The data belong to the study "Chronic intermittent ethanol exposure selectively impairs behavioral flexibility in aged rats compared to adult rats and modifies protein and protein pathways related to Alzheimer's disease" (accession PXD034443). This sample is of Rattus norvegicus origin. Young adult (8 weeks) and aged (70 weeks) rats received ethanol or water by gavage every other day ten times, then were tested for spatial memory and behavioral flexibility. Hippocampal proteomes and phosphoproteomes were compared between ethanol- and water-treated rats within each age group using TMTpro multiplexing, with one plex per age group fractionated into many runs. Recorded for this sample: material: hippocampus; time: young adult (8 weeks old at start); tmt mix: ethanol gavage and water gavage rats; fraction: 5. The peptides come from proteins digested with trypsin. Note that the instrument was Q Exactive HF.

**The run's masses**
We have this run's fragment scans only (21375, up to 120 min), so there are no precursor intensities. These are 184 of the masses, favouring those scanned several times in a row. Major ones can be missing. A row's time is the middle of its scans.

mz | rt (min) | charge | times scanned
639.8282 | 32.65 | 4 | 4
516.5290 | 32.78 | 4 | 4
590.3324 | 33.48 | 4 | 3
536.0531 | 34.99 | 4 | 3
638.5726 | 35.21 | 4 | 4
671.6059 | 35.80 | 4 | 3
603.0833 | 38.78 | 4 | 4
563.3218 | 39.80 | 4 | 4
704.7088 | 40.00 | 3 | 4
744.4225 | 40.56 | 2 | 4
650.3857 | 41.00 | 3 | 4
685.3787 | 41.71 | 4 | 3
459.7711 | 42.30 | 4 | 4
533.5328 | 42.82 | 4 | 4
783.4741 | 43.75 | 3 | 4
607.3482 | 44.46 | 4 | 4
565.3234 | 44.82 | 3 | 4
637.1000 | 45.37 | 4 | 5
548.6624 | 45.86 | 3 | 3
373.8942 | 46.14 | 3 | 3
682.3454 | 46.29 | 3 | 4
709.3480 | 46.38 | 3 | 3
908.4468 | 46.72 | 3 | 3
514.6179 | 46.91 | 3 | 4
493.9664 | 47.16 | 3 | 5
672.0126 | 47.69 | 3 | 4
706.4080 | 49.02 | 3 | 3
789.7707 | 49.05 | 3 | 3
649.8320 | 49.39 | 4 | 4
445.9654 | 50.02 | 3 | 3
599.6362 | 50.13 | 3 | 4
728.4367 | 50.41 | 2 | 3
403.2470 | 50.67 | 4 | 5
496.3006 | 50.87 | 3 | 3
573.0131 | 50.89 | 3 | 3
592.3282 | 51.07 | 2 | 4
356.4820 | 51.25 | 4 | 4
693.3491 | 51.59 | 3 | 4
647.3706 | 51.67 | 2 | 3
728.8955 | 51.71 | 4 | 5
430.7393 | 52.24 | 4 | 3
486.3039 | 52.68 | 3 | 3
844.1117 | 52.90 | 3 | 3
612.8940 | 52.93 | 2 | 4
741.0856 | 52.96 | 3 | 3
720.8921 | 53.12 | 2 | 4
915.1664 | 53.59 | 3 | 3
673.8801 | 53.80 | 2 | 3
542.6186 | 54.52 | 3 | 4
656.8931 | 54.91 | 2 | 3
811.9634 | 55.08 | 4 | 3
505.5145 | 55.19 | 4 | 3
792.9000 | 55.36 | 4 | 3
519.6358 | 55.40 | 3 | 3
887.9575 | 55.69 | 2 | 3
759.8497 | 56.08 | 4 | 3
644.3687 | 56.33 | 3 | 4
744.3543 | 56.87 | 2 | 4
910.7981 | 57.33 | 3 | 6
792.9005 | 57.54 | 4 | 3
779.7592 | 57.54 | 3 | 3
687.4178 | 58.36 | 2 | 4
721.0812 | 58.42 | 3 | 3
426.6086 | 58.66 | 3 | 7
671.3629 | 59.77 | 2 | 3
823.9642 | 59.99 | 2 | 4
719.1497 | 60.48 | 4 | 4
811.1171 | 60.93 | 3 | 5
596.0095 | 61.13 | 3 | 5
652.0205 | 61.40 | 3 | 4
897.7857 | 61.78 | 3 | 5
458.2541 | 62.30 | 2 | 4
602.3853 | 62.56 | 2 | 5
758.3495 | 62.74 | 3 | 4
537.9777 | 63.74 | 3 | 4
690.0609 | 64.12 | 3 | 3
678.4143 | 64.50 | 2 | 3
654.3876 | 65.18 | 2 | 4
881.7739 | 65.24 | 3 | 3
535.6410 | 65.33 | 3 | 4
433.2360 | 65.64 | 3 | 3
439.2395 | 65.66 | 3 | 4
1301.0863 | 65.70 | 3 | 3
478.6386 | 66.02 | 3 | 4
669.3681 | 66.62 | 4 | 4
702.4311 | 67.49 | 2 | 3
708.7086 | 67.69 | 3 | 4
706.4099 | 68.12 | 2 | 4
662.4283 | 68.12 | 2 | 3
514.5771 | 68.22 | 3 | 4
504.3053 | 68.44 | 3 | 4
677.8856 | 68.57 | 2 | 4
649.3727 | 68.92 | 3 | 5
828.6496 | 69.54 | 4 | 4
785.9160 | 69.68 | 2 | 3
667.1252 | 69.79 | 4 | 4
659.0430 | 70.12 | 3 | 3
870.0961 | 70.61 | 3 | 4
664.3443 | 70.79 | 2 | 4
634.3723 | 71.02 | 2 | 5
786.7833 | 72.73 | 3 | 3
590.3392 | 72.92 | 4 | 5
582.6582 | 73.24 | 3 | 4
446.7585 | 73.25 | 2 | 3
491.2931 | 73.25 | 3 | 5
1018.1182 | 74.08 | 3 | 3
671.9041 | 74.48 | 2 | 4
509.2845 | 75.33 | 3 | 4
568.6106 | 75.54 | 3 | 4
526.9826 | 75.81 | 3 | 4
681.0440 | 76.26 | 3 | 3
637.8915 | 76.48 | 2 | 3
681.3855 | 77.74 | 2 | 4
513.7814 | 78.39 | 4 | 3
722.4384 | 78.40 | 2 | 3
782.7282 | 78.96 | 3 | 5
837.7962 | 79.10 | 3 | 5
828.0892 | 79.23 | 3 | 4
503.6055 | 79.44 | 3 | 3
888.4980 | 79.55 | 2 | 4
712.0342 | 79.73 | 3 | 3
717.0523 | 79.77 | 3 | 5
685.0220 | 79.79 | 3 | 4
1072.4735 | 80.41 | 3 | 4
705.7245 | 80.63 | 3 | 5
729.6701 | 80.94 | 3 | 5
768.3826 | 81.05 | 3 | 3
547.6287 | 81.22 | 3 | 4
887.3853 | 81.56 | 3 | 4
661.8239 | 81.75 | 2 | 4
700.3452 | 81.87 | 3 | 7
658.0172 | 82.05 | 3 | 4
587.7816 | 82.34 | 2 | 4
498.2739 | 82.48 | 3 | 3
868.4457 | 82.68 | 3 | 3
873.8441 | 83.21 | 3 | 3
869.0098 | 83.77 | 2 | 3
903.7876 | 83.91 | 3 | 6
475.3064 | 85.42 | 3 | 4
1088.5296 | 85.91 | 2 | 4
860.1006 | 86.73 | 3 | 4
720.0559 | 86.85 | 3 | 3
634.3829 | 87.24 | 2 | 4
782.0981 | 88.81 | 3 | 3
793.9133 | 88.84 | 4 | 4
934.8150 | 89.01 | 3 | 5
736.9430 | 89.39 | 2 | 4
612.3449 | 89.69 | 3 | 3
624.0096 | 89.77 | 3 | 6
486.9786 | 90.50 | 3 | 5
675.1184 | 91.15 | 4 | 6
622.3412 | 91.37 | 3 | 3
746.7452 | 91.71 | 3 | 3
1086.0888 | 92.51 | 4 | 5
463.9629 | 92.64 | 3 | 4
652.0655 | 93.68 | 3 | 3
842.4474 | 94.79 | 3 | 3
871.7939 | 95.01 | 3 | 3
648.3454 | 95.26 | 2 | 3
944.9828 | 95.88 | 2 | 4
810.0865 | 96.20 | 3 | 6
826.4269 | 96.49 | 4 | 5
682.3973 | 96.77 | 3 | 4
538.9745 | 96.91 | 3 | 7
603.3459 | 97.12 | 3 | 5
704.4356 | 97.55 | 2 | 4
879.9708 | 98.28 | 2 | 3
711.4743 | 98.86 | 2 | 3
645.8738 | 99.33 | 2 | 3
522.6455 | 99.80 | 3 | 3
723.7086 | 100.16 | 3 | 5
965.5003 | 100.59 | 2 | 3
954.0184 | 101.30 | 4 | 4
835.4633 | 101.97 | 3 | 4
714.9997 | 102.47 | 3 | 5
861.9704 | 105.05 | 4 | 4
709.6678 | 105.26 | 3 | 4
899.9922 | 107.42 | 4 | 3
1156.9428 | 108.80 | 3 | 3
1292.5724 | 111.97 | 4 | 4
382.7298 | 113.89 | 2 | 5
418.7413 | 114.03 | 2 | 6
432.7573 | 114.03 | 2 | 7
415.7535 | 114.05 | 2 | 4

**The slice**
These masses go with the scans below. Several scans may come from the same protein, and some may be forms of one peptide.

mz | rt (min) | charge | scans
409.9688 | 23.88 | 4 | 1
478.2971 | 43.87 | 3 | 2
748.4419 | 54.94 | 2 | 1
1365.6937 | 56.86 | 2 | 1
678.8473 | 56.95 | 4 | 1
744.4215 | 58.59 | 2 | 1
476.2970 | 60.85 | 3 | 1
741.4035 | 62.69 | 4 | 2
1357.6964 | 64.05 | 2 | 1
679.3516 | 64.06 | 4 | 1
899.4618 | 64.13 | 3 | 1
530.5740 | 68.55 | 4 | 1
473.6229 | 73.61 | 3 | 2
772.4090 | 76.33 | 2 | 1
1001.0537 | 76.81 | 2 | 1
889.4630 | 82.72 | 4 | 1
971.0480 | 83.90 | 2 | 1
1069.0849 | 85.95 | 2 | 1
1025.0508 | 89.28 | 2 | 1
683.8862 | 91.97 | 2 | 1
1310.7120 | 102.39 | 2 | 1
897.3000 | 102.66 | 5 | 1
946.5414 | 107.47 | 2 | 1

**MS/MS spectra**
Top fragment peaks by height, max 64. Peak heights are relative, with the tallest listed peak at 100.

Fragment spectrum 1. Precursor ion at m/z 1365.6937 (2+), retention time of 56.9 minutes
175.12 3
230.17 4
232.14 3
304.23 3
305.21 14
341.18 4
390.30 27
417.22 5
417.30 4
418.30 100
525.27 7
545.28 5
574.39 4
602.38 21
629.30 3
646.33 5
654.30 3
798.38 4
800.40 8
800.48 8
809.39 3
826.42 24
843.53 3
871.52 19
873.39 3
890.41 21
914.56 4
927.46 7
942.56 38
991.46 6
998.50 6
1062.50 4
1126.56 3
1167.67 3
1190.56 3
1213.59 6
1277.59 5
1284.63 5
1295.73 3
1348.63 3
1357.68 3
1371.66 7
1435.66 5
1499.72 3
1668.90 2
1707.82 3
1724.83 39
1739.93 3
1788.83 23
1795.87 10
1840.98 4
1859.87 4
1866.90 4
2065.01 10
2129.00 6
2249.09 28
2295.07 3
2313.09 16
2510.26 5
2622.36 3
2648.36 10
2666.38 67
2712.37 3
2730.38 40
ID: (tmtpro)-LPSPTAAPQQSASQATPM(ox)TQGQGR, probability 0.99
Source protein: Synapsin-1 (Syn1, P09951)
Annotated peaks: 175.12 (y1); 232.14 (y2); 305.21 (intact tag); 341.18 (PTAA internal); 390.30 (a1); 417.22 (y4); 418.30 (b1); 525.27 (PSPTAA internal); 545.28 (y5); 574.39 (a3); 602.38 (b3); 629.30 (y6-NH3); 646.33 (y6); 800.48 (b5); 826.42 (y8-CH4SO); 843.53 (a6); 871.52 (b6); 873.39 (y8-NH3); 890.41 (y8); 914.56 (a7); 927.46 (y9-CH4SO); 942.56 (b7); 991.46 (y9); 998.50 (y10-CH4SO); 1062.50 (y10); 1126.56 (y11-CH4SO); 1167.67 (b9); 1190.56 (y11); 1213.59 (y12-CH4SO); 1277.59 (y12); 1284.63 (y13-CH4SO); 1295.73 (b10); 1348.63 (y13); 1371.66 (y14-CH4SO); 1435.66 (y14); 1499.72 (y15-CH4SO); 1668.90 (b14); 1724.83 (y17-CH4SO); 1739.93 (b15); 1788.83 (y17); 1795.87 (y18-CH4SO); 1840.98 (b16); 1859.87 (y18); 1866.90 (y19-CH4SO); 2065.01 (y21-CH4SO); 2129.00 (y21); 2249.09 (y23-CH4SO); 2295.07 (y23-H2O); 2313.09 (y23); 2730.38 (parent)

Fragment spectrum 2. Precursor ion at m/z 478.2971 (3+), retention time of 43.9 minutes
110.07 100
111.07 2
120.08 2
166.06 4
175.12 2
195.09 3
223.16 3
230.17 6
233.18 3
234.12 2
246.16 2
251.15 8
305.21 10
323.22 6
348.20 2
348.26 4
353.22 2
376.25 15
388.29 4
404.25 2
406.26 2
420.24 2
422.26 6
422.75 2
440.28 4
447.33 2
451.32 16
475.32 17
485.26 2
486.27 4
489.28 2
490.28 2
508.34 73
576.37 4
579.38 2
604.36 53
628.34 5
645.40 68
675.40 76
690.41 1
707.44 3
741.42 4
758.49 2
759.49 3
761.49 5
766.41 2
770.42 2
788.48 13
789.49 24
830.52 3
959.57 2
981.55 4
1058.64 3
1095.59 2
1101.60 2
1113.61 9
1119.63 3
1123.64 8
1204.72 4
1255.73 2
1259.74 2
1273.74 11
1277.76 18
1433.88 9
ID: (tmtpro)-AVEALHGK(tmtpro), probability 0.99
Source protein: Synapsin-1 (Syn1, P09951)
Annotated peaks: 110.07 (imm H); 195.09 (HG internal); 223.16 (LH-CO internal); 246.16 (y2-NH3++); 251.15 (LH internal); 305.21 (intact tag); 348.26 (a1); 376.25 (b1); 447.33 (a2); 451.32 (y1); 475.32 (b2); 508.34 (y2); 576.37 (a3); 604.36 (b3); 645.40 (y3); 675.40 (b4); 758.49 (y4); 788.48 (b5)

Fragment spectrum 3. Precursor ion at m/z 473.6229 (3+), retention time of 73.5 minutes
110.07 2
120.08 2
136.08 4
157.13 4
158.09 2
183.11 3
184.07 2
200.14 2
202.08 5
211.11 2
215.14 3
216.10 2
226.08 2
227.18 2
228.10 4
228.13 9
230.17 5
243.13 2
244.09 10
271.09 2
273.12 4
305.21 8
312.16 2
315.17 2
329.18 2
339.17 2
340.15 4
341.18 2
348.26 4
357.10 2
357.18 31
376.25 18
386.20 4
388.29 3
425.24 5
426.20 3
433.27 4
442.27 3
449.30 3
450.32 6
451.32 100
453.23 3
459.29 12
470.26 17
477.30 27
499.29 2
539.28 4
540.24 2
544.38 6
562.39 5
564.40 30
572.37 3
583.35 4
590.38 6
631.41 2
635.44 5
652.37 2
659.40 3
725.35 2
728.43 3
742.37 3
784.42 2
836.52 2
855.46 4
ID: INEILSNALK(tmtpro), probability 0.99
Source protein: Heterogeneous nuclear ribonucleoprotein M (Hnrnpm, Q62826)
Annotated peaks: 184.07 (SN-H2O internal); 200.14 (a2); 202.08 (SN internal); 211.11 (b2-NH3); 215.14 (EI-CO internal); 216.10 (NE-CO internal); 226.08 (NE-H2O internal); 227.18 (IL internal); 228.13 (b2); 243.13 (EI internal); 244.09 (NE internal); 273.12 (SNA internal); 305.21 (intact tag); 315.17 (LSN internal); 329.18 (a3); 339.17 (b3-H2O); 340.15 (b3-NH3); 357.18 (b3); 386.20 (LSNA internal); 442.27 (a4); 451.32 (y1); 453.23 (b4-NH3); 470.26 (b4); 564.40 (y2); 583.35 (b5); 635.44 (y3); 652.37 (b6-H2O); 784.42 (b7); 836.52 (y5); 855.46 (b8)

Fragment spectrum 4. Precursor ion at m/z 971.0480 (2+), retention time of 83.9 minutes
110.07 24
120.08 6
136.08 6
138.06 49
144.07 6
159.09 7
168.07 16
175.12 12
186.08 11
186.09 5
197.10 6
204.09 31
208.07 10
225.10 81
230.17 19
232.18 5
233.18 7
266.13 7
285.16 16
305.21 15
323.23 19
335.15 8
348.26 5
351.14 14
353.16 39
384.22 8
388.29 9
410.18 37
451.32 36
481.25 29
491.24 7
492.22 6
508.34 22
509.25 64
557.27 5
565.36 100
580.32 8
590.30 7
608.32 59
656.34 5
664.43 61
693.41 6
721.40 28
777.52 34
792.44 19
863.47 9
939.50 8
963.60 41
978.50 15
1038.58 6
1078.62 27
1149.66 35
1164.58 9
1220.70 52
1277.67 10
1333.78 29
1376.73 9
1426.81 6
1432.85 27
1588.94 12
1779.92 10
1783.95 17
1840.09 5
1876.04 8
ID: SHQGVVIAADWLVGGK(tmtpro), probability 0.99
Source protein: WD repeat-containing protein 37 (Wdr37, A0ABK0LE87)
Annotated peaks: 110.07 (imm H); 159.09 (imm W); 186.09 (QG internal); 197.10 (a2); 225.10 (b2); 266.13 (HQ internal); 285.16 (QGV internal); 305.21 (intact tag); 335.15 (b3-H2O); 353.16 (b3); 384.22 (QGVV internal); 410.18 (b4); 451.32 (y1); 481.25 (a5); 491.24 (b5-H2O); 492.22 (b5-NH3); 508.34 (y2); 509.25 (b5); 565.36 (y3); 580.32 (a6); 590.30 (b6-H2O); 608.32 (b6); 664.43 (y4); 693.41 (a7); 721.40 (b7); 777.52 (y5); 792.44 (b8); 863.47 (b9); 963.60 (y6); 978.50 (b10); 1078.62 (y7); 1149.66 (y8); 1164.58 (b11); 1220.70 (y9); 1277.67 (b12); 1333.78 (y10); 1376.73 (b13); 1432.85 (y11); 1588.94 (y13)

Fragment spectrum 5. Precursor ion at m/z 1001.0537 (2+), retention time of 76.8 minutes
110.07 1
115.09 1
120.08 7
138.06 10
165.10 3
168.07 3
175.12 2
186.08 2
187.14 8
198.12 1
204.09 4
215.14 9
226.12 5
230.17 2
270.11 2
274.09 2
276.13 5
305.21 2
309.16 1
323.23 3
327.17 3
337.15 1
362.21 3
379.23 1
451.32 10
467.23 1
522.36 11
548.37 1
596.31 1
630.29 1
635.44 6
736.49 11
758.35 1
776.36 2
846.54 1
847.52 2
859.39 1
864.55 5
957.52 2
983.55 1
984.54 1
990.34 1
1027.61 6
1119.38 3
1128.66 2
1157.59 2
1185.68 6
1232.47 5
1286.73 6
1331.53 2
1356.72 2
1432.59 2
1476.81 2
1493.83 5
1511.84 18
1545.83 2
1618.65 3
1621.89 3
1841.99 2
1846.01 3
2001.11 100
ID: TLFQPQTGTYQTLAK(tmtpro), probability 0.99
Source protein: SEC24 homolog C, COPII coat complex component (Sec24c, A0A0G2K626)
Annotated peaks: 120.08 (imm F); 187.14 (a2); 215.14 (b2); 305.21 (intact tag); 309.16 (PQT-H2O internal); 327.17 (PQT internal); 362.21 (b3); 451.32 (y1); 522.36 (y2); 635.44 (y3); 736.49 (y4); 846.54 (y5-H2O); 847.52 (y5-NH3); 864.55 (y5); 1027.61 (y6); 1128.66 (y7); 1185.68 (y8); 1286.73 (y9); 1493.83 (y11-H2O); 1511.84 (y11); 1621.89 (y12-H2O); 2001.11 (parent)

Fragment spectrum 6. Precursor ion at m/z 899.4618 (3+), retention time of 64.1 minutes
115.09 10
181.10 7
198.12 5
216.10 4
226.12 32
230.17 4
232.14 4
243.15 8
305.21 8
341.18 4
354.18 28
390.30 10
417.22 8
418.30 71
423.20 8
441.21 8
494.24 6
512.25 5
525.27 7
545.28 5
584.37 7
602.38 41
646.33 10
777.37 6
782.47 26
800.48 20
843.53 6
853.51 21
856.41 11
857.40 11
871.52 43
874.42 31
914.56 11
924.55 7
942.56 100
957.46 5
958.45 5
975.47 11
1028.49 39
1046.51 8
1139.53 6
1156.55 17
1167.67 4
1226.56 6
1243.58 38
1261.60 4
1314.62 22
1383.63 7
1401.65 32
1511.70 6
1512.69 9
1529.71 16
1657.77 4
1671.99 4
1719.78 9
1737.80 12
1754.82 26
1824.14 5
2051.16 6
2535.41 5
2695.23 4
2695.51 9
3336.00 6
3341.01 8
ID: no reliable match

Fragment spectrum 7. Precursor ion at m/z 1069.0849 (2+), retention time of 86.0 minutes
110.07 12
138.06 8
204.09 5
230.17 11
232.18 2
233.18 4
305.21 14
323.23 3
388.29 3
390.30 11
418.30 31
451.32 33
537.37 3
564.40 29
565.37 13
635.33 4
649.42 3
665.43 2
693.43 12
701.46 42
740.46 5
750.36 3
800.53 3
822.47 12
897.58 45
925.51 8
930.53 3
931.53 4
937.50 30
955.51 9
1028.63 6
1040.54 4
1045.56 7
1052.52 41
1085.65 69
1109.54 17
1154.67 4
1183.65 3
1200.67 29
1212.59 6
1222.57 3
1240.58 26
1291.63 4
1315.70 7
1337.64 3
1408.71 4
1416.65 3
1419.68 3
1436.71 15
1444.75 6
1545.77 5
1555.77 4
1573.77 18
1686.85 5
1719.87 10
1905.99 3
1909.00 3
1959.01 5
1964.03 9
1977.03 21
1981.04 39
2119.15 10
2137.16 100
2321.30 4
ID: (tmtpro)-LFQEDN(deam)GMPVHLK(tmtpro), probability 0.99
Source protein: Cytochrome c oxidase subunit 7A2, mitochondrial (Cox7a2, P35171)
Annotated peaks: 110.07 (imm H); 305.21 (intact tag); 390.30 (a1); 418.30 (b1); 451.32 (y1); 537.37 (a2); 564.40 (y2); 565.37 (b2); 665.43 (a3); 693.43 (b3); 701.46 (y3); 800.53 (y4); 822.47 (b4); 897.58 (y5); 937.50 (b5); 1028.63 (y6); 1052.52 (b6); 1085.65 (y7); 1109.54 (b7); 1183.65 (y8-NH3); 1200.67 (y8); 1212.59 (a8); 1222.57 (b8-H2O); 1240.58 (b8); 1315.70 (y9); 1337.64 (b9); 1408.71 (a10); 1419.68 (b10-NH3); 1436.71 (b10); 1444.75 (y10); 1545.77 (a11); 1573.77 (b11); 1686.85 (b12); 1719.87 (y12); 2137.16 (parent)

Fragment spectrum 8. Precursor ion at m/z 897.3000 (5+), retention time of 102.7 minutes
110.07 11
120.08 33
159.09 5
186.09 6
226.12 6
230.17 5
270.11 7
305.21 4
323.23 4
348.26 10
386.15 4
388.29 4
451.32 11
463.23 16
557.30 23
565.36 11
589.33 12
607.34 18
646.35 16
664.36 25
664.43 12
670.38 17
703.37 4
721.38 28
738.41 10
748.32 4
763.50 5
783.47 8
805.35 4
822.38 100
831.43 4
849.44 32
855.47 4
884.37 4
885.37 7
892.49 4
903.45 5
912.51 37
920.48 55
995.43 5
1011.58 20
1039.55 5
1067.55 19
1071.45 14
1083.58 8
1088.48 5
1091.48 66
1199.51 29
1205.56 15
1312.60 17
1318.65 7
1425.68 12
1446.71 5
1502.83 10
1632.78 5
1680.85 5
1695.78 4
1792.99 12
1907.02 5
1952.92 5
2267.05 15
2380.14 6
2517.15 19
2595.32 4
ID: (tmtpro)-DHIIEVVGSSMPLIGDHQDEDK(tmtpro)QLIVELVVNK(tmtpro), probability 0.90
Source protein: Synapsin-1 (Syn1, P09951)
Annotated peaks: 110.07 (imm H); 305.21 (intact tag); 451.32 (y1); 557.30 (b2); 565.36 (y2); 664.43 (y3); 670.38 (b3); 763.50 (y4); 783.47 (b4); 912.51 (b5); 1011.58 (b6)

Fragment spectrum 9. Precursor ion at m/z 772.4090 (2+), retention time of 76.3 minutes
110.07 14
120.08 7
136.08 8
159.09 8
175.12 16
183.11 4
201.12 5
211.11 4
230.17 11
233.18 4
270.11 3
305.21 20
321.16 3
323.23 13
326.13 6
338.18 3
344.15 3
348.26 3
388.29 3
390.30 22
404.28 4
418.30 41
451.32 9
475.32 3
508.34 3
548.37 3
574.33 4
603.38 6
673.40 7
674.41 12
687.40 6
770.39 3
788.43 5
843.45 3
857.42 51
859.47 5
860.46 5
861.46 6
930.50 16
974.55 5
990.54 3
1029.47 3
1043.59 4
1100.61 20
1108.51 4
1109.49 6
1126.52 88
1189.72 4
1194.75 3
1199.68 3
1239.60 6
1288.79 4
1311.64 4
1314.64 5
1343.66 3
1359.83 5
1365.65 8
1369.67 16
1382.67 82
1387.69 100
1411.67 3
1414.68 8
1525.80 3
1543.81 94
ID: (tmtpro)-LPGDSSLMTYR, probability 0.99
Source protein: DDB1- and CUL4-associated factor 11 (Dcaf11, Q5M9G8)
Annotated peaks: 136.08 (imm Y); 175.12 (y1); 270.11 (PGD internal); 305.21 (intact tag); 321.16 (y2-NH3); 338.18 (y2); 390.30 (a1); 418.30 (b1); 687.40 (b4); 770.39 (y6); 843.45 (b6-H2O); 857.42 (y7); 861.46 (b6); 974.55 (b7); 1029.47 (y9); 1108.51 (y10-H2O); 1109.49 (y10-NH3); 1126.52 (y10); 1543.81 (parent)

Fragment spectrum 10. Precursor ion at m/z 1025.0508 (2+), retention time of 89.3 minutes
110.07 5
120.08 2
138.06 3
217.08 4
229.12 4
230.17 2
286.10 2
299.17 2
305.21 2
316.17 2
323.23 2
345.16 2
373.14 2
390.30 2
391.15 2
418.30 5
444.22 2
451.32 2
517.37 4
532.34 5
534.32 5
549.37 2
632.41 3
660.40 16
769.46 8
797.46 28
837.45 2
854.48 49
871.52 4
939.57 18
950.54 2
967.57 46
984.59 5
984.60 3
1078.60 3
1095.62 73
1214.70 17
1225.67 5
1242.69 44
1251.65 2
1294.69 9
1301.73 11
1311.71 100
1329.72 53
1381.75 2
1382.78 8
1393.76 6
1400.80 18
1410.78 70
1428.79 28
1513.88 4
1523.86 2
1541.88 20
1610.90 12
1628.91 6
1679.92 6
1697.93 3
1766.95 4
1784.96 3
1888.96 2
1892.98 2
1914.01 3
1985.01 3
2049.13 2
ID: (tmtpro)-LNQHGIQFSVISSSEV, probability 0.99
Source protein: Saccharopine dehydrogenase-like oxidoreductase (Sccpdh, Q6AY30)
Annotated peaks: 110.07 (imm H); 120.08 (imm F); 217.08 (SE internal); 229.12 (y2-H2O); 299.17 (GIQ internal); 305.21 (intact tag); 390.30 (a1); 391.15 (SSSE internal); 418.30 (b1); 532.34 (b2); 632.41 (a3); 660.40 (b3); 769.46 (a4); 797.46 (b4); 837.45 (b5-NH3); 854.48 (b5); 939.57 (a6); 950.54 (b6-NH3); 967.57 (b6); 1078.60 (b7-NH3); 1095.62 (b7); 1214.70 (a8); 1225.67 (b8-NH3); 1242.69 (b8); 1301.73 (a9); 1311.71 (b9-H2O); 1329.72 (b9); 1400.80 (a10); 1410.78 (b10-H2O); 1428.79 (b10); 1513.88 (a11); 1523.86 (b11-H2O); 1541.88 (b11); 1610.90 (b12-H2O); 1628.91 (b12); 1697.93 (b13-H2O); 1784.96 (b14-H2O); 1914.01 (b15-H2O)

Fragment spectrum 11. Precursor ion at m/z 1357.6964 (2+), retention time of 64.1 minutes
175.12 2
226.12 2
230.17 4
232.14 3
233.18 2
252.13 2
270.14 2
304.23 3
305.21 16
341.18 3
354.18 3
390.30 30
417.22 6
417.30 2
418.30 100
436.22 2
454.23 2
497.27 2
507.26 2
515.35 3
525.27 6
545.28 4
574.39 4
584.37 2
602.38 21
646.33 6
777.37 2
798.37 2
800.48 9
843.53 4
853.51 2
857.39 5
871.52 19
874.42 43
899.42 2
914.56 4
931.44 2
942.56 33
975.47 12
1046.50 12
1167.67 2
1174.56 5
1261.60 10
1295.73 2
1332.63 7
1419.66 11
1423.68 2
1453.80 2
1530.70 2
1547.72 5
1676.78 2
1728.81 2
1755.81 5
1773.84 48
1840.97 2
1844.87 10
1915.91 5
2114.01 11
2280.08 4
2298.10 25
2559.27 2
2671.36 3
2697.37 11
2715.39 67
Against scan 1, this peptide measures about 15.99 Da lighter. Recurring here: that scan's b9, b10, b16, y1, y2, y4, y5 and y6. Moved by the same mass: that scan's y8 to 874.42, y9 to 975.47, y10 to 1046.50, y11 to 1174.56, y12 to 1261.60.
ID: (tmtpro)-LPSPTAAPQQSASQATPMTQGQGR, probability 0.99
Source protein: Synapsin-1 (Syn1, P09951)
Annotated peaks: 175.12 (y1); 226.12 (PQ internal); 232.14 (y2); 252.13 (PTA-H2O internal); 270.14 (PTA internal); 305.21 (intact tag); 341.18 (PTAA internal); 354.18 (PQQ internal); 390.30 (a1); 417.22 (y4); 418.30 (b1); 454.23 (PSPTA internal); 515.35 (b2); 525.27 (PSPTAA internal); 545.28 (y5); 574.39 (a3); 584.37 (b3-H2O); 602.38 (b3); 646.33 (y6); 777.37 (y7); 800.48 (b5); 843.53 (a6); 853.51 (b6-H2O); 857.39 (y8-NH3); 871.52 (b6); 874.42 (y8); 914.56 (a7); 942.56 (b7); 975.47 (y9); 1046.50 (y10); 1167.67 (b9); 1174.56 (y11); 1261.60 (y12); 1295.73 (b10); 1332.63 (y13); 1419.66 (y14); 1453.80 (b12); 1530.70 (y15-NH3); 1547.72 (y15); 1755.81 (y17-NH3); 1840.97 (b16); 2280.08 (y23-NH3)

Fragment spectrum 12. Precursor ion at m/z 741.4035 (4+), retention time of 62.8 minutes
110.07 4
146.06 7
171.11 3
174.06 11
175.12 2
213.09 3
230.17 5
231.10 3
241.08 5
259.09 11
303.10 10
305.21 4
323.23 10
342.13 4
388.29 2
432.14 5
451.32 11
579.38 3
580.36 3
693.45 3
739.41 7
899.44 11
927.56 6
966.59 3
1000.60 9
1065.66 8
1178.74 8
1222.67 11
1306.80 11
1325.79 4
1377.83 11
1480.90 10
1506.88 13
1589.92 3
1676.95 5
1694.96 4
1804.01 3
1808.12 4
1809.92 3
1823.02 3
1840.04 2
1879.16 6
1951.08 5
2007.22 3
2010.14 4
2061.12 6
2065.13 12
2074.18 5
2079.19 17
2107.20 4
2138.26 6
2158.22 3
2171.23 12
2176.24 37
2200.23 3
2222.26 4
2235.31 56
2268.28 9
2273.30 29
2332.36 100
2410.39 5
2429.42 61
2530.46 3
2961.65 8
ID: (tmtpro)-NK(tmtpro)DVLQAETSQQLC(cam)C(cam)QK(tmtpro), probability 0.99
Source protein: Sorting nexin (Snx6, F7FPM8)
Annotated peaks: 305.21 (intact tag); 451.32 (y1); 579.38 (y2); 739.41 (y3); 899.44 (y4); 966.59 (b3); 1065.66 (b4); 1178.74 (b5); 1306.80 (b6); 1377.83 (b7); 1506.88 (b8); 1589.92 (b9-H2O); 1676.95 (b10-H2O); 1694.96 (b10); 1823.02 (b11); 1951.08 (b12)

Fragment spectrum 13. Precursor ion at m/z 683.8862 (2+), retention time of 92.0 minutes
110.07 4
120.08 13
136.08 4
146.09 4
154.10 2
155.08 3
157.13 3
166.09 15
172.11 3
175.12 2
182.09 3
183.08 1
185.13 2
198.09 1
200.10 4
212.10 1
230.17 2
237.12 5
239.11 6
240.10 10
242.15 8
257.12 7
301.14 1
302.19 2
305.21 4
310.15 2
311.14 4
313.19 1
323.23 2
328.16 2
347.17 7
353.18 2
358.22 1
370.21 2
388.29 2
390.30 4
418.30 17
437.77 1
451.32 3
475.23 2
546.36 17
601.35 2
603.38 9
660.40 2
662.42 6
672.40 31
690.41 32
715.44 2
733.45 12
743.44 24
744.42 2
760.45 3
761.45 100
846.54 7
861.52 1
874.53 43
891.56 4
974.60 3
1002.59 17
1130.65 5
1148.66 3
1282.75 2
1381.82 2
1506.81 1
ID: (tmtpro)-LQGSALQQAF, probability 0.99
Source protein: Coiled-coil domain-containing protein 22 (Ccdc22, P86182)
Annotated peaks: 120.08 (imm F); 157.13 (AL-CO internal); 166.09 (y1); 172.11 (QA-CO internal); 185.13 (AL internal); 200.10 (QA internal); 237.12 (y2); 242.15 (LQ internal); 257.12 (QQ internal); 305.21 (intact tag); 313.19 (ALQ internal); 328.16 (QQA internal); 347.17 (y3-H2O); 370.21 (LQQ internal); 390.30 (a1); 418.30 (b1); 475.23 (y4-H2O); 546.36 (b2); 603.38 (b3); 662.42 (a4); 672.40 (b4-H2O); 690.41 (b4); 733.45 (a5); 743.44 (b5-H2O); 744.42 (b5-NH3); 761.45 (b5); 846.54 (a6); 874.53 (b6); 974.60 (a7); 1002.59 (b7); 1130.65 (b8)

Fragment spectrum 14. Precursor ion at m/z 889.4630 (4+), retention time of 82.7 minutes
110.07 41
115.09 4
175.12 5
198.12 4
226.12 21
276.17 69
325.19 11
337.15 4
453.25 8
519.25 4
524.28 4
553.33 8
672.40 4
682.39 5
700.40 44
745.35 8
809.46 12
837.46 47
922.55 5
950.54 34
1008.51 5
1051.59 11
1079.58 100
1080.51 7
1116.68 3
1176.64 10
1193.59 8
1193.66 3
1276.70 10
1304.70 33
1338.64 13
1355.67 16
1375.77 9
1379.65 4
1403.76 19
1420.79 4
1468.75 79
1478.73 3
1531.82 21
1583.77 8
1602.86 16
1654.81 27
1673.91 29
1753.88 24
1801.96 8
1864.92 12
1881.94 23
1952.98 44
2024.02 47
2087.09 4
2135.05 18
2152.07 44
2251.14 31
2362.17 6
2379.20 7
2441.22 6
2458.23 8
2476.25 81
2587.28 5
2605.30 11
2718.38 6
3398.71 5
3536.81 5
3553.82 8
ID: (tmtpro)-FTFHLEPQVQAAQVADIPAASQRPEQDTR, probability 0.99
Source protein: Coiled-coil domain-containing protein 22 (Ccdc22, P86182)
Annotated peaks: 110.07 (imm H); 175.12 (y1); 198.12 (PQ-CO internal); 226.12 (PQ internal); 276.17 (y2); 325.19 (PQV internal); 453.25 (PQVQ internal); 519.25 (y4); 524.28 (PQVQA internal); 553.33 (b2); 672.40 (a3); 682.39 (b3-H2O); 700.40 (b3); 745.35 (y6); 809.46 (a4); 837.46 (b4); 922.55 (a5); 950.54 (b5); 1051.59 (a6); 1079.58 (b6); 1176.64 (b7); 1276.70 (a8); 1304.70 (b8); 1338.64 (y12-NH3); 1355.67 (y12); 1375.77 (a9); 1403.76 (b9); 1468.75 (y13); 1531.82 (b10); 1583.77 (y14); 1602.86 (b11); 1654.81 (y15); 1673.91 (b12); 1753.88 (y16); 1801.96 (b13); 1864.92 (y17-NH3); 1881.94 (y17); 1952.98 (y18); 2024.02 (y19); 2087.09 (b16); 2135.05 (y20-NH3); 2152.07 (y20); 2251.14 (y21); 2362.17 (y22-NH3); 2379.20 (y22); 2458.23 (y23-H2O); 2476.25 (y23); 2587.28 (y24-H2O); 2605.30 (y24); 2718.38 (y25)

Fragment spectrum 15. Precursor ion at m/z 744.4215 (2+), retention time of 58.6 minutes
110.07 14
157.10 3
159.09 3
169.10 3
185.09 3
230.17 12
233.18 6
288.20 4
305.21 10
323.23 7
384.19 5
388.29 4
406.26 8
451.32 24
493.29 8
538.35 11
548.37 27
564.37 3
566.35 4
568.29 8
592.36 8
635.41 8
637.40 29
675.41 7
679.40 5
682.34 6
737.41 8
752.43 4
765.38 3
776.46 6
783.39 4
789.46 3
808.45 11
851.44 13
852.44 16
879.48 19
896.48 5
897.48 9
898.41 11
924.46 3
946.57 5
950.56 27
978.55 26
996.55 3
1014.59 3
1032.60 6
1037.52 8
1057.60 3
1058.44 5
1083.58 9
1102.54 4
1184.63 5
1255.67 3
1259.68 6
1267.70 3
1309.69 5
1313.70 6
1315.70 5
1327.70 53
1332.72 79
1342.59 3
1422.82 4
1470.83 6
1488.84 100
ID: (tmtpro)-TSVSGN(deam)WK(tmtpro), probability 0.98
Source protein: Synapsin-1 (Syn1, P09951)
Annotated peaks: 159.09 (imm W); 305.21 (intact tag); 406.26 (b1); 451.32 (y1); 493.29 (b2); 564.37 (a3); 592.36 (b3); 637.40 (y2); 679.40 (b4); 752.43 (y3); 851.44 (b6); 896.48 (y5); 1037.52 (b7)

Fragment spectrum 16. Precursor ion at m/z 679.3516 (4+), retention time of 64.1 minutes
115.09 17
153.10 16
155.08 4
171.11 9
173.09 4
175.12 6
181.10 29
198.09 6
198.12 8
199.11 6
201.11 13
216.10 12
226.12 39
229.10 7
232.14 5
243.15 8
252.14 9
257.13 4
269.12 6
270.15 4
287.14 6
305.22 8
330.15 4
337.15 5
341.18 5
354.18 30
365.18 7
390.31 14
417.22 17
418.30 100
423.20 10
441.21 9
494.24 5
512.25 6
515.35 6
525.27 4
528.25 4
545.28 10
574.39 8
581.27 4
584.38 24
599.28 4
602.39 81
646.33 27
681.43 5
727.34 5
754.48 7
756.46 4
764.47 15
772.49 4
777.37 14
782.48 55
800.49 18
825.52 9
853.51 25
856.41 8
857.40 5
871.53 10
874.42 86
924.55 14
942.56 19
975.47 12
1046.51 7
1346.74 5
Same neutral mass as scan 11, in a different charge state and at about the same time. Shared peaks include that scan's y2, y4, y5, y6, y7, y8, y9 and y10.
ID: (tmtpro)-LPSPTAAPQQSASQATPMTQGQGR, probability 0.99
Source protein: Synapsin-1 (Syn1, P09951)
Annotated peaks: 155.08 (TA-H2O internal); 171.11 (PT-CO internal); 173.09 (TA internal); 175.12 (y1); 181.10 (PT-H2O internal); 198.09 (QS-H2O internal); 198.12 (PQ-CO internal); 199.11 (PT internal); 201.11 (PM-CO internal); 216.10 (QS internal); 226.12 (PQ internal); 229.10 (PM internal); 232.14 (y2); 252.14 (PTA-H2O internal); 257.13 (QQ internal); 270.15 (PTA internal); 287.14 (QSA internal); 305.22 (intact tag); 330.15 (TPM internal); 341.18 (PTAA internal); 354.18 (PQQ internal); 390.31 (a1); 417.22 (y4); 418.30 (b1); 441.21 (PQQS internal); 512.25 (PQQSA internal); 515.35 (b2); 525.27 (PSPTAA internal); 528.25 (y5-NH3); 545.28 (y5); 574.39 (a3); 584.38 (b3-H2O); 599.28 (PQQSAS internal); 602.39 (b3); 646.33 (y6); 681.43 (b4-H2O); 772.49 (a5); 777.37 (y7); 782.48 (b5-H2O); 800.49 (b5); 853.51 (b6-H2O); 856.41 (y8-H2O); 857.40 (y8-NH3); 871.53 (b6); 874.42 (y8); 924.55 (b7-H2O); 942.56 (b7); 975.47 (y9); 1046.51 (y10)

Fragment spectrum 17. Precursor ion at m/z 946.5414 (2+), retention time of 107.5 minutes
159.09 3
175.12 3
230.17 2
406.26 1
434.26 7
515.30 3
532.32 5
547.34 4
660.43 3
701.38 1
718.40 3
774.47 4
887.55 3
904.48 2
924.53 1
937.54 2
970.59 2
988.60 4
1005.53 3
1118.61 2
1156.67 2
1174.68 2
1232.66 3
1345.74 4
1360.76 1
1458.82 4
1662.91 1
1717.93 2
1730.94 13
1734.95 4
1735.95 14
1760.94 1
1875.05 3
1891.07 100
ID: (tmtpro)-EILNLTWWPLFR, probability 0.99
Source protein: Sodium/potassium/calcium exchanger 2 (Slc24a2, O54701) (or a close relative)
Annotated peaks: 159.09 (imm W); 175.12 (y1); 406.26 (a1); 434.26 (b1); 515.30 (y4-NH3); 532.32 (y4); 547.34 (b2); 660.43 (b3); 701.38 (y5-NH3); 718.40 (y5); 774.47 (b4); 887.55 (b5); 904.48 (y6); 937.54 (parent-H2O++); 970.59 (b6-H2O); 988.60 (b6); 1005.53 (y7); 1118.61 (y8); 1156.67 (b7-H2O); 1174.68 (b7); 1232.66 (y9); 1345.74 (y10); 1360.76 (b8); 1458.82 (y11)

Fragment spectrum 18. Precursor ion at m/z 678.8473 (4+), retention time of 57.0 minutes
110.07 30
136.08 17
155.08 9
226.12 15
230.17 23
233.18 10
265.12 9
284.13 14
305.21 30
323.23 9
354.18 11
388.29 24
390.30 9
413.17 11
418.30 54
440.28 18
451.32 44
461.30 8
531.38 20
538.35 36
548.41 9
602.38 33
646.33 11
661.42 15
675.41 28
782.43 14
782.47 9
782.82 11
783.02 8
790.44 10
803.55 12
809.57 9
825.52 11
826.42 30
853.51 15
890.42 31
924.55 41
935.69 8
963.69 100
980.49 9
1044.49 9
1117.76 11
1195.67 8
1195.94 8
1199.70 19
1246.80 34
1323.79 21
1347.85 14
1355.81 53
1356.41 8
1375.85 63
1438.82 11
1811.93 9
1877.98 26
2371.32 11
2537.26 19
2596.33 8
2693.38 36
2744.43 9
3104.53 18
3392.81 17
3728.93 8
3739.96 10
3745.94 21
ID: (tmtpro)-LPSPT(-h2o)AAPQQSASQATPM(ox)TQGQGR, probability 0.35
Source protein: Synapsin-1 (Syn1, P09951), if the peptide is right
Annotated peaks: 305.21 (intact tag); 390.30 (a1); 418.30 (b1); 602.38 (b3); 646.33 (y6); 782.47 (b5); 825.52 (a6); 826.42 (y8-CH4SO); 853.51 (b6); 890.42 (y8); 924.55 (b7); 1044.49 (y10-H2O)

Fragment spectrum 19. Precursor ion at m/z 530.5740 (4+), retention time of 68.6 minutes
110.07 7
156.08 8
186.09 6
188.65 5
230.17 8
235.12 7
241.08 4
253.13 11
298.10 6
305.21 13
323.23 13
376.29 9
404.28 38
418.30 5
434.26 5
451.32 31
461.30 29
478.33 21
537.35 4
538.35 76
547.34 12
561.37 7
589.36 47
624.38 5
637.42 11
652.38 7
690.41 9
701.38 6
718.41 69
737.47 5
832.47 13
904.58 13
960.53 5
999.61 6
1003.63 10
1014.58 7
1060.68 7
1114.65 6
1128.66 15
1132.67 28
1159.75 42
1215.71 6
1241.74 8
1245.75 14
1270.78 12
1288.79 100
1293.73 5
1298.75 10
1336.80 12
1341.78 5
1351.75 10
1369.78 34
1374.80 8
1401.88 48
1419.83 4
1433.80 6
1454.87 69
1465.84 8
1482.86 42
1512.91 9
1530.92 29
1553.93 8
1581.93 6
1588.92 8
ID: (tmtpro)-VGQEIEVRPGIVSK(tmtpro), probability 0.99
Source protein: Eukaryotic translation initiation factor 2 subunit 3, X-linked (Eif2s3, P81795) (or a close relative)
Annotated peaks: 186.09 (GQ internal); 305.21 (intact tag); 376.29 (a1); 404.28 (b1); 451.32 (y1); 461.30 (b2); 538.35 (y2); 561.37 (a3); 589.36 (b3); 637.42 (y3); 690.41 (a4); 701.38 (b4-NH3); 718.41 (b4); 904.58 (y6); 960.53 (b6); 1060.68 (y7); 1159.75 (y8); 1215.71 (b8); 1270.78 (y9-H2O); 1288.79 (y9); 1341.78 (a10); 1369.78 (b10); 1401.88 (y10); 1454.87 (a11); 1465.84 (b11-NH3); 1482.86 (b11); 1512.91 (y11-H2O); 1530.92 (y11); 1553.93 (a12); 1581.93 (b12)

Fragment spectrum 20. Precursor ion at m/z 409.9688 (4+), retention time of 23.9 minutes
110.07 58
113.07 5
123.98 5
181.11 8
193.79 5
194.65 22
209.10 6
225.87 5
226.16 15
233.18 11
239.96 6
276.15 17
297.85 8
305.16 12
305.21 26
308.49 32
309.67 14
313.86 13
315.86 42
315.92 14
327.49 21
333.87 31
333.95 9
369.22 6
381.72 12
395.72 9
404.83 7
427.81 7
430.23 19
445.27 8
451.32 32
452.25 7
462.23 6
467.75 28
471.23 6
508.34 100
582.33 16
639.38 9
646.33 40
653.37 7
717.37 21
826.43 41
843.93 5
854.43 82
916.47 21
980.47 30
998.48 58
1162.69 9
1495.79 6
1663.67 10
ID: (tmtpro)-M(ox)GHAHSGMGK(tmtpro), probability 0.99
Source protein: Synapsin-1 (Syn1, P09951)
Annotated peaks: 110.07 (imm H); 181.11 (HA-CO internal); 209.10 (HA internal); 226.16 (y1++); 305.21 (intact tag); 445.27 (b2-CH4SO); 451.32 (y1); 452.25 (b1); 462.23 (b6-H2O++); 471.23 (b6++); 508.34 (y2); 582.33 (b3-CH4SO); 639.38 (y3); 646.33 (b3); 653.37 (b4-CH4SO); 717.37 (b4); 826.43 (a5); 854.43 (b5); 980.47 (b7-H2O); 998.48 (b7)

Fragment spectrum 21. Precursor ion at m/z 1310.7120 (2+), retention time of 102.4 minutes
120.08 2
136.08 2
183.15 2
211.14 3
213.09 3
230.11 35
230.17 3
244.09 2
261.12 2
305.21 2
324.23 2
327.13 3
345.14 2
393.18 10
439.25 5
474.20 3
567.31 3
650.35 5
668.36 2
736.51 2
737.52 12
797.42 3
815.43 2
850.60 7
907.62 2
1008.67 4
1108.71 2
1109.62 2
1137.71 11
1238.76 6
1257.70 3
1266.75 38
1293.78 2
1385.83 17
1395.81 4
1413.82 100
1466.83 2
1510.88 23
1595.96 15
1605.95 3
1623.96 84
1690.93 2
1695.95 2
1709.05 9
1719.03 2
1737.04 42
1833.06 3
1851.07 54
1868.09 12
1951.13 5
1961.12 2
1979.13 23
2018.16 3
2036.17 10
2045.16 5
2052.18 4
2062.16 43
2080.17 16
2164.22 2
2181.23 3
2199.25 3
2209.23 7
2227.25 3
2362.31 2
ID: (tmtpro)-K(tmtpro)LGTEEFPLIDQTFYPN, probability 0.99
Source protein: Synapsin-1 (Syn1, P09951)
Annotated peaks: 120.08 (imm F); 136.08 (imm Y); 183.15 (PL-CO internal); 211.14 (PL internal); 213.09 (y2-NH3); 230.11 (y2); 244.09 (DQ internal); 261.12 (YP internal); 305.21 (intact tag); 324.23 (PLI internal); 327.13 (DQT-H2O internal); 345.14 (DQT internal); 393.18 (y3); 439.25 (PLID internal); 567.31 (PLIDQ internal); 668.36 (PLIDQT internal); 737.52 (b1); 850.60 (b2); 907.62 (b3); 1008.67 (b4); 1137.71 (b5); 1238.76 (a6); 1266.75 (b6); 1385.83 (a7); 1395.81 (b7-H2O); 1413.82 (b7); 1510.88 (b8); 1595.96 (a9); 1605.95 (b9-H2O); 1623.96 (b9); 1709.05 (a10); 1719.03 (b10-H2O); 1737.04 (b10)

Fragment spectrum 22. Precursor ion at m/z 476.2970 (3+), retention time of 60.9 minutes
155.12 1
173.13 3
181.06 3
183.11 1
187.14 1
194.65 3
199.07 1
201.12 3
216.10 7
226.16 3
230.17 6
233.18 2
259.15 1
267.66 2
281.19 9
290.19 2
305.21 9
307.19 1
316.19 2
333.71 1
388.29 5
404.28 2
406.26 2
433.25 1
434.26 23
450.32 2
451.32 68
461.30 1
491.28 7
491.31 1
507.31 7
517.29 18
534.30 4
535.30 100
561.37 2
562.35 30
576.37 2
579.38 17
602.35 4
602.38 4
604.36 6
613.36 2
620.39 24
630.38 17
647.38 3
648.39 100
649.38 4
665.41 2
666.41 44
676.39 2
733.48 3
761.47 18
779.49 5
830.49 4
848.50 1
ID: (tmtpro)-ETILSQK(tmtpro), probability 0.99
Source protein: Neuronal pentraxin-1 (Nptx1, P47971)
Annotated peaks: 173.13 (LS-CO internal); 183.11 (LS-H2O internal); 201.12 (LS internal); 216.10 (SQ internal); 226.16 (y1++); 290.19 (y2++); 305.21 (intact tag); 333.71 (y3++); 406.26 (a1); 434.26 (b1); 451.32 (y1); 507.31 (a2); 517.29 (b2-H2O); 535.30 (b2); 561.37 (y2-H2O); 562.35 (y2-NH3); 579.38 (y2); 620.39 (a3); 630.38 (b3-H2O); 648.39 (b3); 649.38 (y3-NH3); 666.41 (y3); 733.48 (a4); 761.47 (b4); 779.49 (y4); 830.49 (b5-H2O); 848.50 (b5)

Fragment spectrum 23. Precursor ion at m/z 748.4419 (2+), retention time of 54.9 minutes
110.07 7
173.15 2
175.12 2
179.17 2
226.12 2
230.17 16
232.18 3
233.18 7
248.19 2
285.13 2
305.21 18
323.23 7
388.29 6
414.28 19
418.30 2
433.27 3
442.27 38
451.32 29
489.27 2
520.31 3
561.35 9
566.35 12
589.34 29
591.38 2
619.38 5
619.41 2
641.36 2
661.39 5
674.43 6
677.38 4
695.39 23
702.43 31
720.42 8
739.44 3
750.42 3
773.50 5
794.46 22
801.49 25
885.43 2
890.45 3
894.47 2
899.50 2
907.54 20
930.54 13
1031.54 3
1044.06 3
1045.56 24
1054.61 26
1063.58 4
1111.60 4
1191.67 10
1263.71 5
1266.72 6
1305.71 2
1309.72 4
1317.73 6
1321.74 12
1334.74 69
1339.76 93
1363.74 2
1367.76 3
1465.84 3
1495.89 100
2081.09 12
ID: (tmtpro)-HFLVEDK(tmtpro), probability 0.99
Source protein: SEC24 homolog C, COPII coat complex component (Sec24c, A0A0G2K626)
Annotated peaks: 110.07 (imm H); 305.21 (intact tag); 414.28 (a1); 442.27 (b1); 451.32 (y1); 489.27 (FLVE internal); 561.35 (a2); 566.35 (y2); 589.34 (b2); 674.43 (a3); 677.38 (y3-H2O); 695.39 (y3); 702.43 (b3); 739.44 (parent-H2O++); 773.50 (a4); 794.46 (y4); 801.49 (b4); 907.54 (y5); 930.54 (b5); 1045.56 (b6); 1054.61 (y6); 1495.89 (parent)

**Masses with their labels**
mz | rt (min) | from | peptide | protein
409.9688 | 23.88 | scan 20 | (tmtpro)-M(ox)GHAHSGMGK(tmtpro) | Syn1
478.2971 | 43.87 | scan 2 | (tmtpro)-AVEALHGK(tmtpro) | Syn1
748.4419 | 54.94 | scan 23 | (tmtpro)-HFLVEDK(tmtpro) | Sec24c
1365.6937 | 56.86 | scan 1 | (tmtpro)-LPSPTAAPQQSASQATPM(ox)TQGQGR | Syn1
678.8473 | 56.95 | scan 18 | (tmtpro)-LPSPT(-h2o)AAPQQSASQATPM(ox)TQGQGR (only a guess) | Syn1, if the peptide is right
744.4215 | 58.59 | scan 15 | (tmtpro)-TSVSGN(deam)WK(tmtpro) | Syn1
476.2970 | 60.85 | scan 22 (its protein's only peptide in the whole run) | (tmtpro)-ETILSQK(tmtpro) | Nptx1 (rests on one peptide)
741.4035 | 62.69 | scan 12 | (tmtpro)-NK(tmtpro)DVLQAETSQQLC(cam)C(cam)QK(tmtpro) | Snx6
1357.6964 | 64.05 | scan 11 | (tmtpro)-LPSPTAAPQQSASQATPMTQGQGR | Syn1
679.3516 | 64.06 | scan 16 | (tmtpro)-LPSPTAAPQQSASQATPMTQGQGR | Syn1
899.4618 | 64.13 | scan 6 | no label | -
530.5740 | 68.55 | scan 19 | (tmtpro)-VGQEIEVRPGIVSK(tmtpro) | Eif2s3 (or a close relative)
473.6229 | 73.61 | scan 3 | INEILSNALK(tmtpro) | Hnrnpm
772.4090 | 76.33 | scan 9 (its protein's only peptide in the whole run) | (tmtpro)-LPGDSSLMTYR | Dcaf11 (rests on one peptide)
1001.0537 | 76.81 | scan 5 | TLFQPQTGTYQTLAK(tmtpro) | Sec24c
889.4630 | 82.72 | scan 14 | (tmtpro)-FTFHLEPQVQAAQVADIPAASQRPEQDTR | Ccdc22
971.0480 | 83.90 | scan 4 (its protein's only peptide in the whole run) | SHQGVVIAADWLVGGK(tmtpro) | Wdr37 (rests on one peptide)
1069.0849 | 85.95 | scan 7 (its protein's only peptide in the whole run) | (tmtpro)-LFQEDN(deam)GMPVHLK(tmtpro) | Cox7a2 (rests on one peptide)
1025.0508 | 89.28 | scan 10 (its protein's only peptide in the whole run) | (tmtpro)-LNQHGIQFSVISSSEV | Sccpdh (rests on one peptide)
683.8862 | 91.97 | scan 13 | (tmtpro)-LQGSALQQAF | Ccdc22
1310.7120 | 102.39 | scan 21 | (tmtpro)-K(tmtpro)LGTEEFPLIDQTFYPN | Syn1
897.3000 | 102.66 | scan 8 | (tmtpro)-DHIIEVVGSSMPLIGDHQDEDK(tmtpro)QLIVELVVNK(tmtpro) | Syn1
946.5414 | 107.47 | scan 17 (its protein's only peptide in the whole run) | (tmtpro)-EILNLTWWPLFR | Slc24a2 (or a close relative) (rests on one peptide)

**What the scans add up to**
- Scans 1, 2, 8, 11, 15, 16, 20 and 21: 6 peptides of Synapsin-1 (Syn1, P09951). These scans cover residues 238-254, 270-279, 329-336, 371-378, 382-413 and 506-529 of its 704 residues. Scan 18 may belong here too.
- Scans 5 and 23: 2 peptides of SEC24 homolog C, COPII coat complex component (Sec24c, A0A0G2K626). These scans cover residues 695-709 and 1088-1094 of its 1118 residues.
- Scans 13 and 14: 2 peptides of Coiled-coil domain-containing protein 22 (Ccdc22, P86182). These scans cover residues 155-164 and 299-327 of its 627 residues.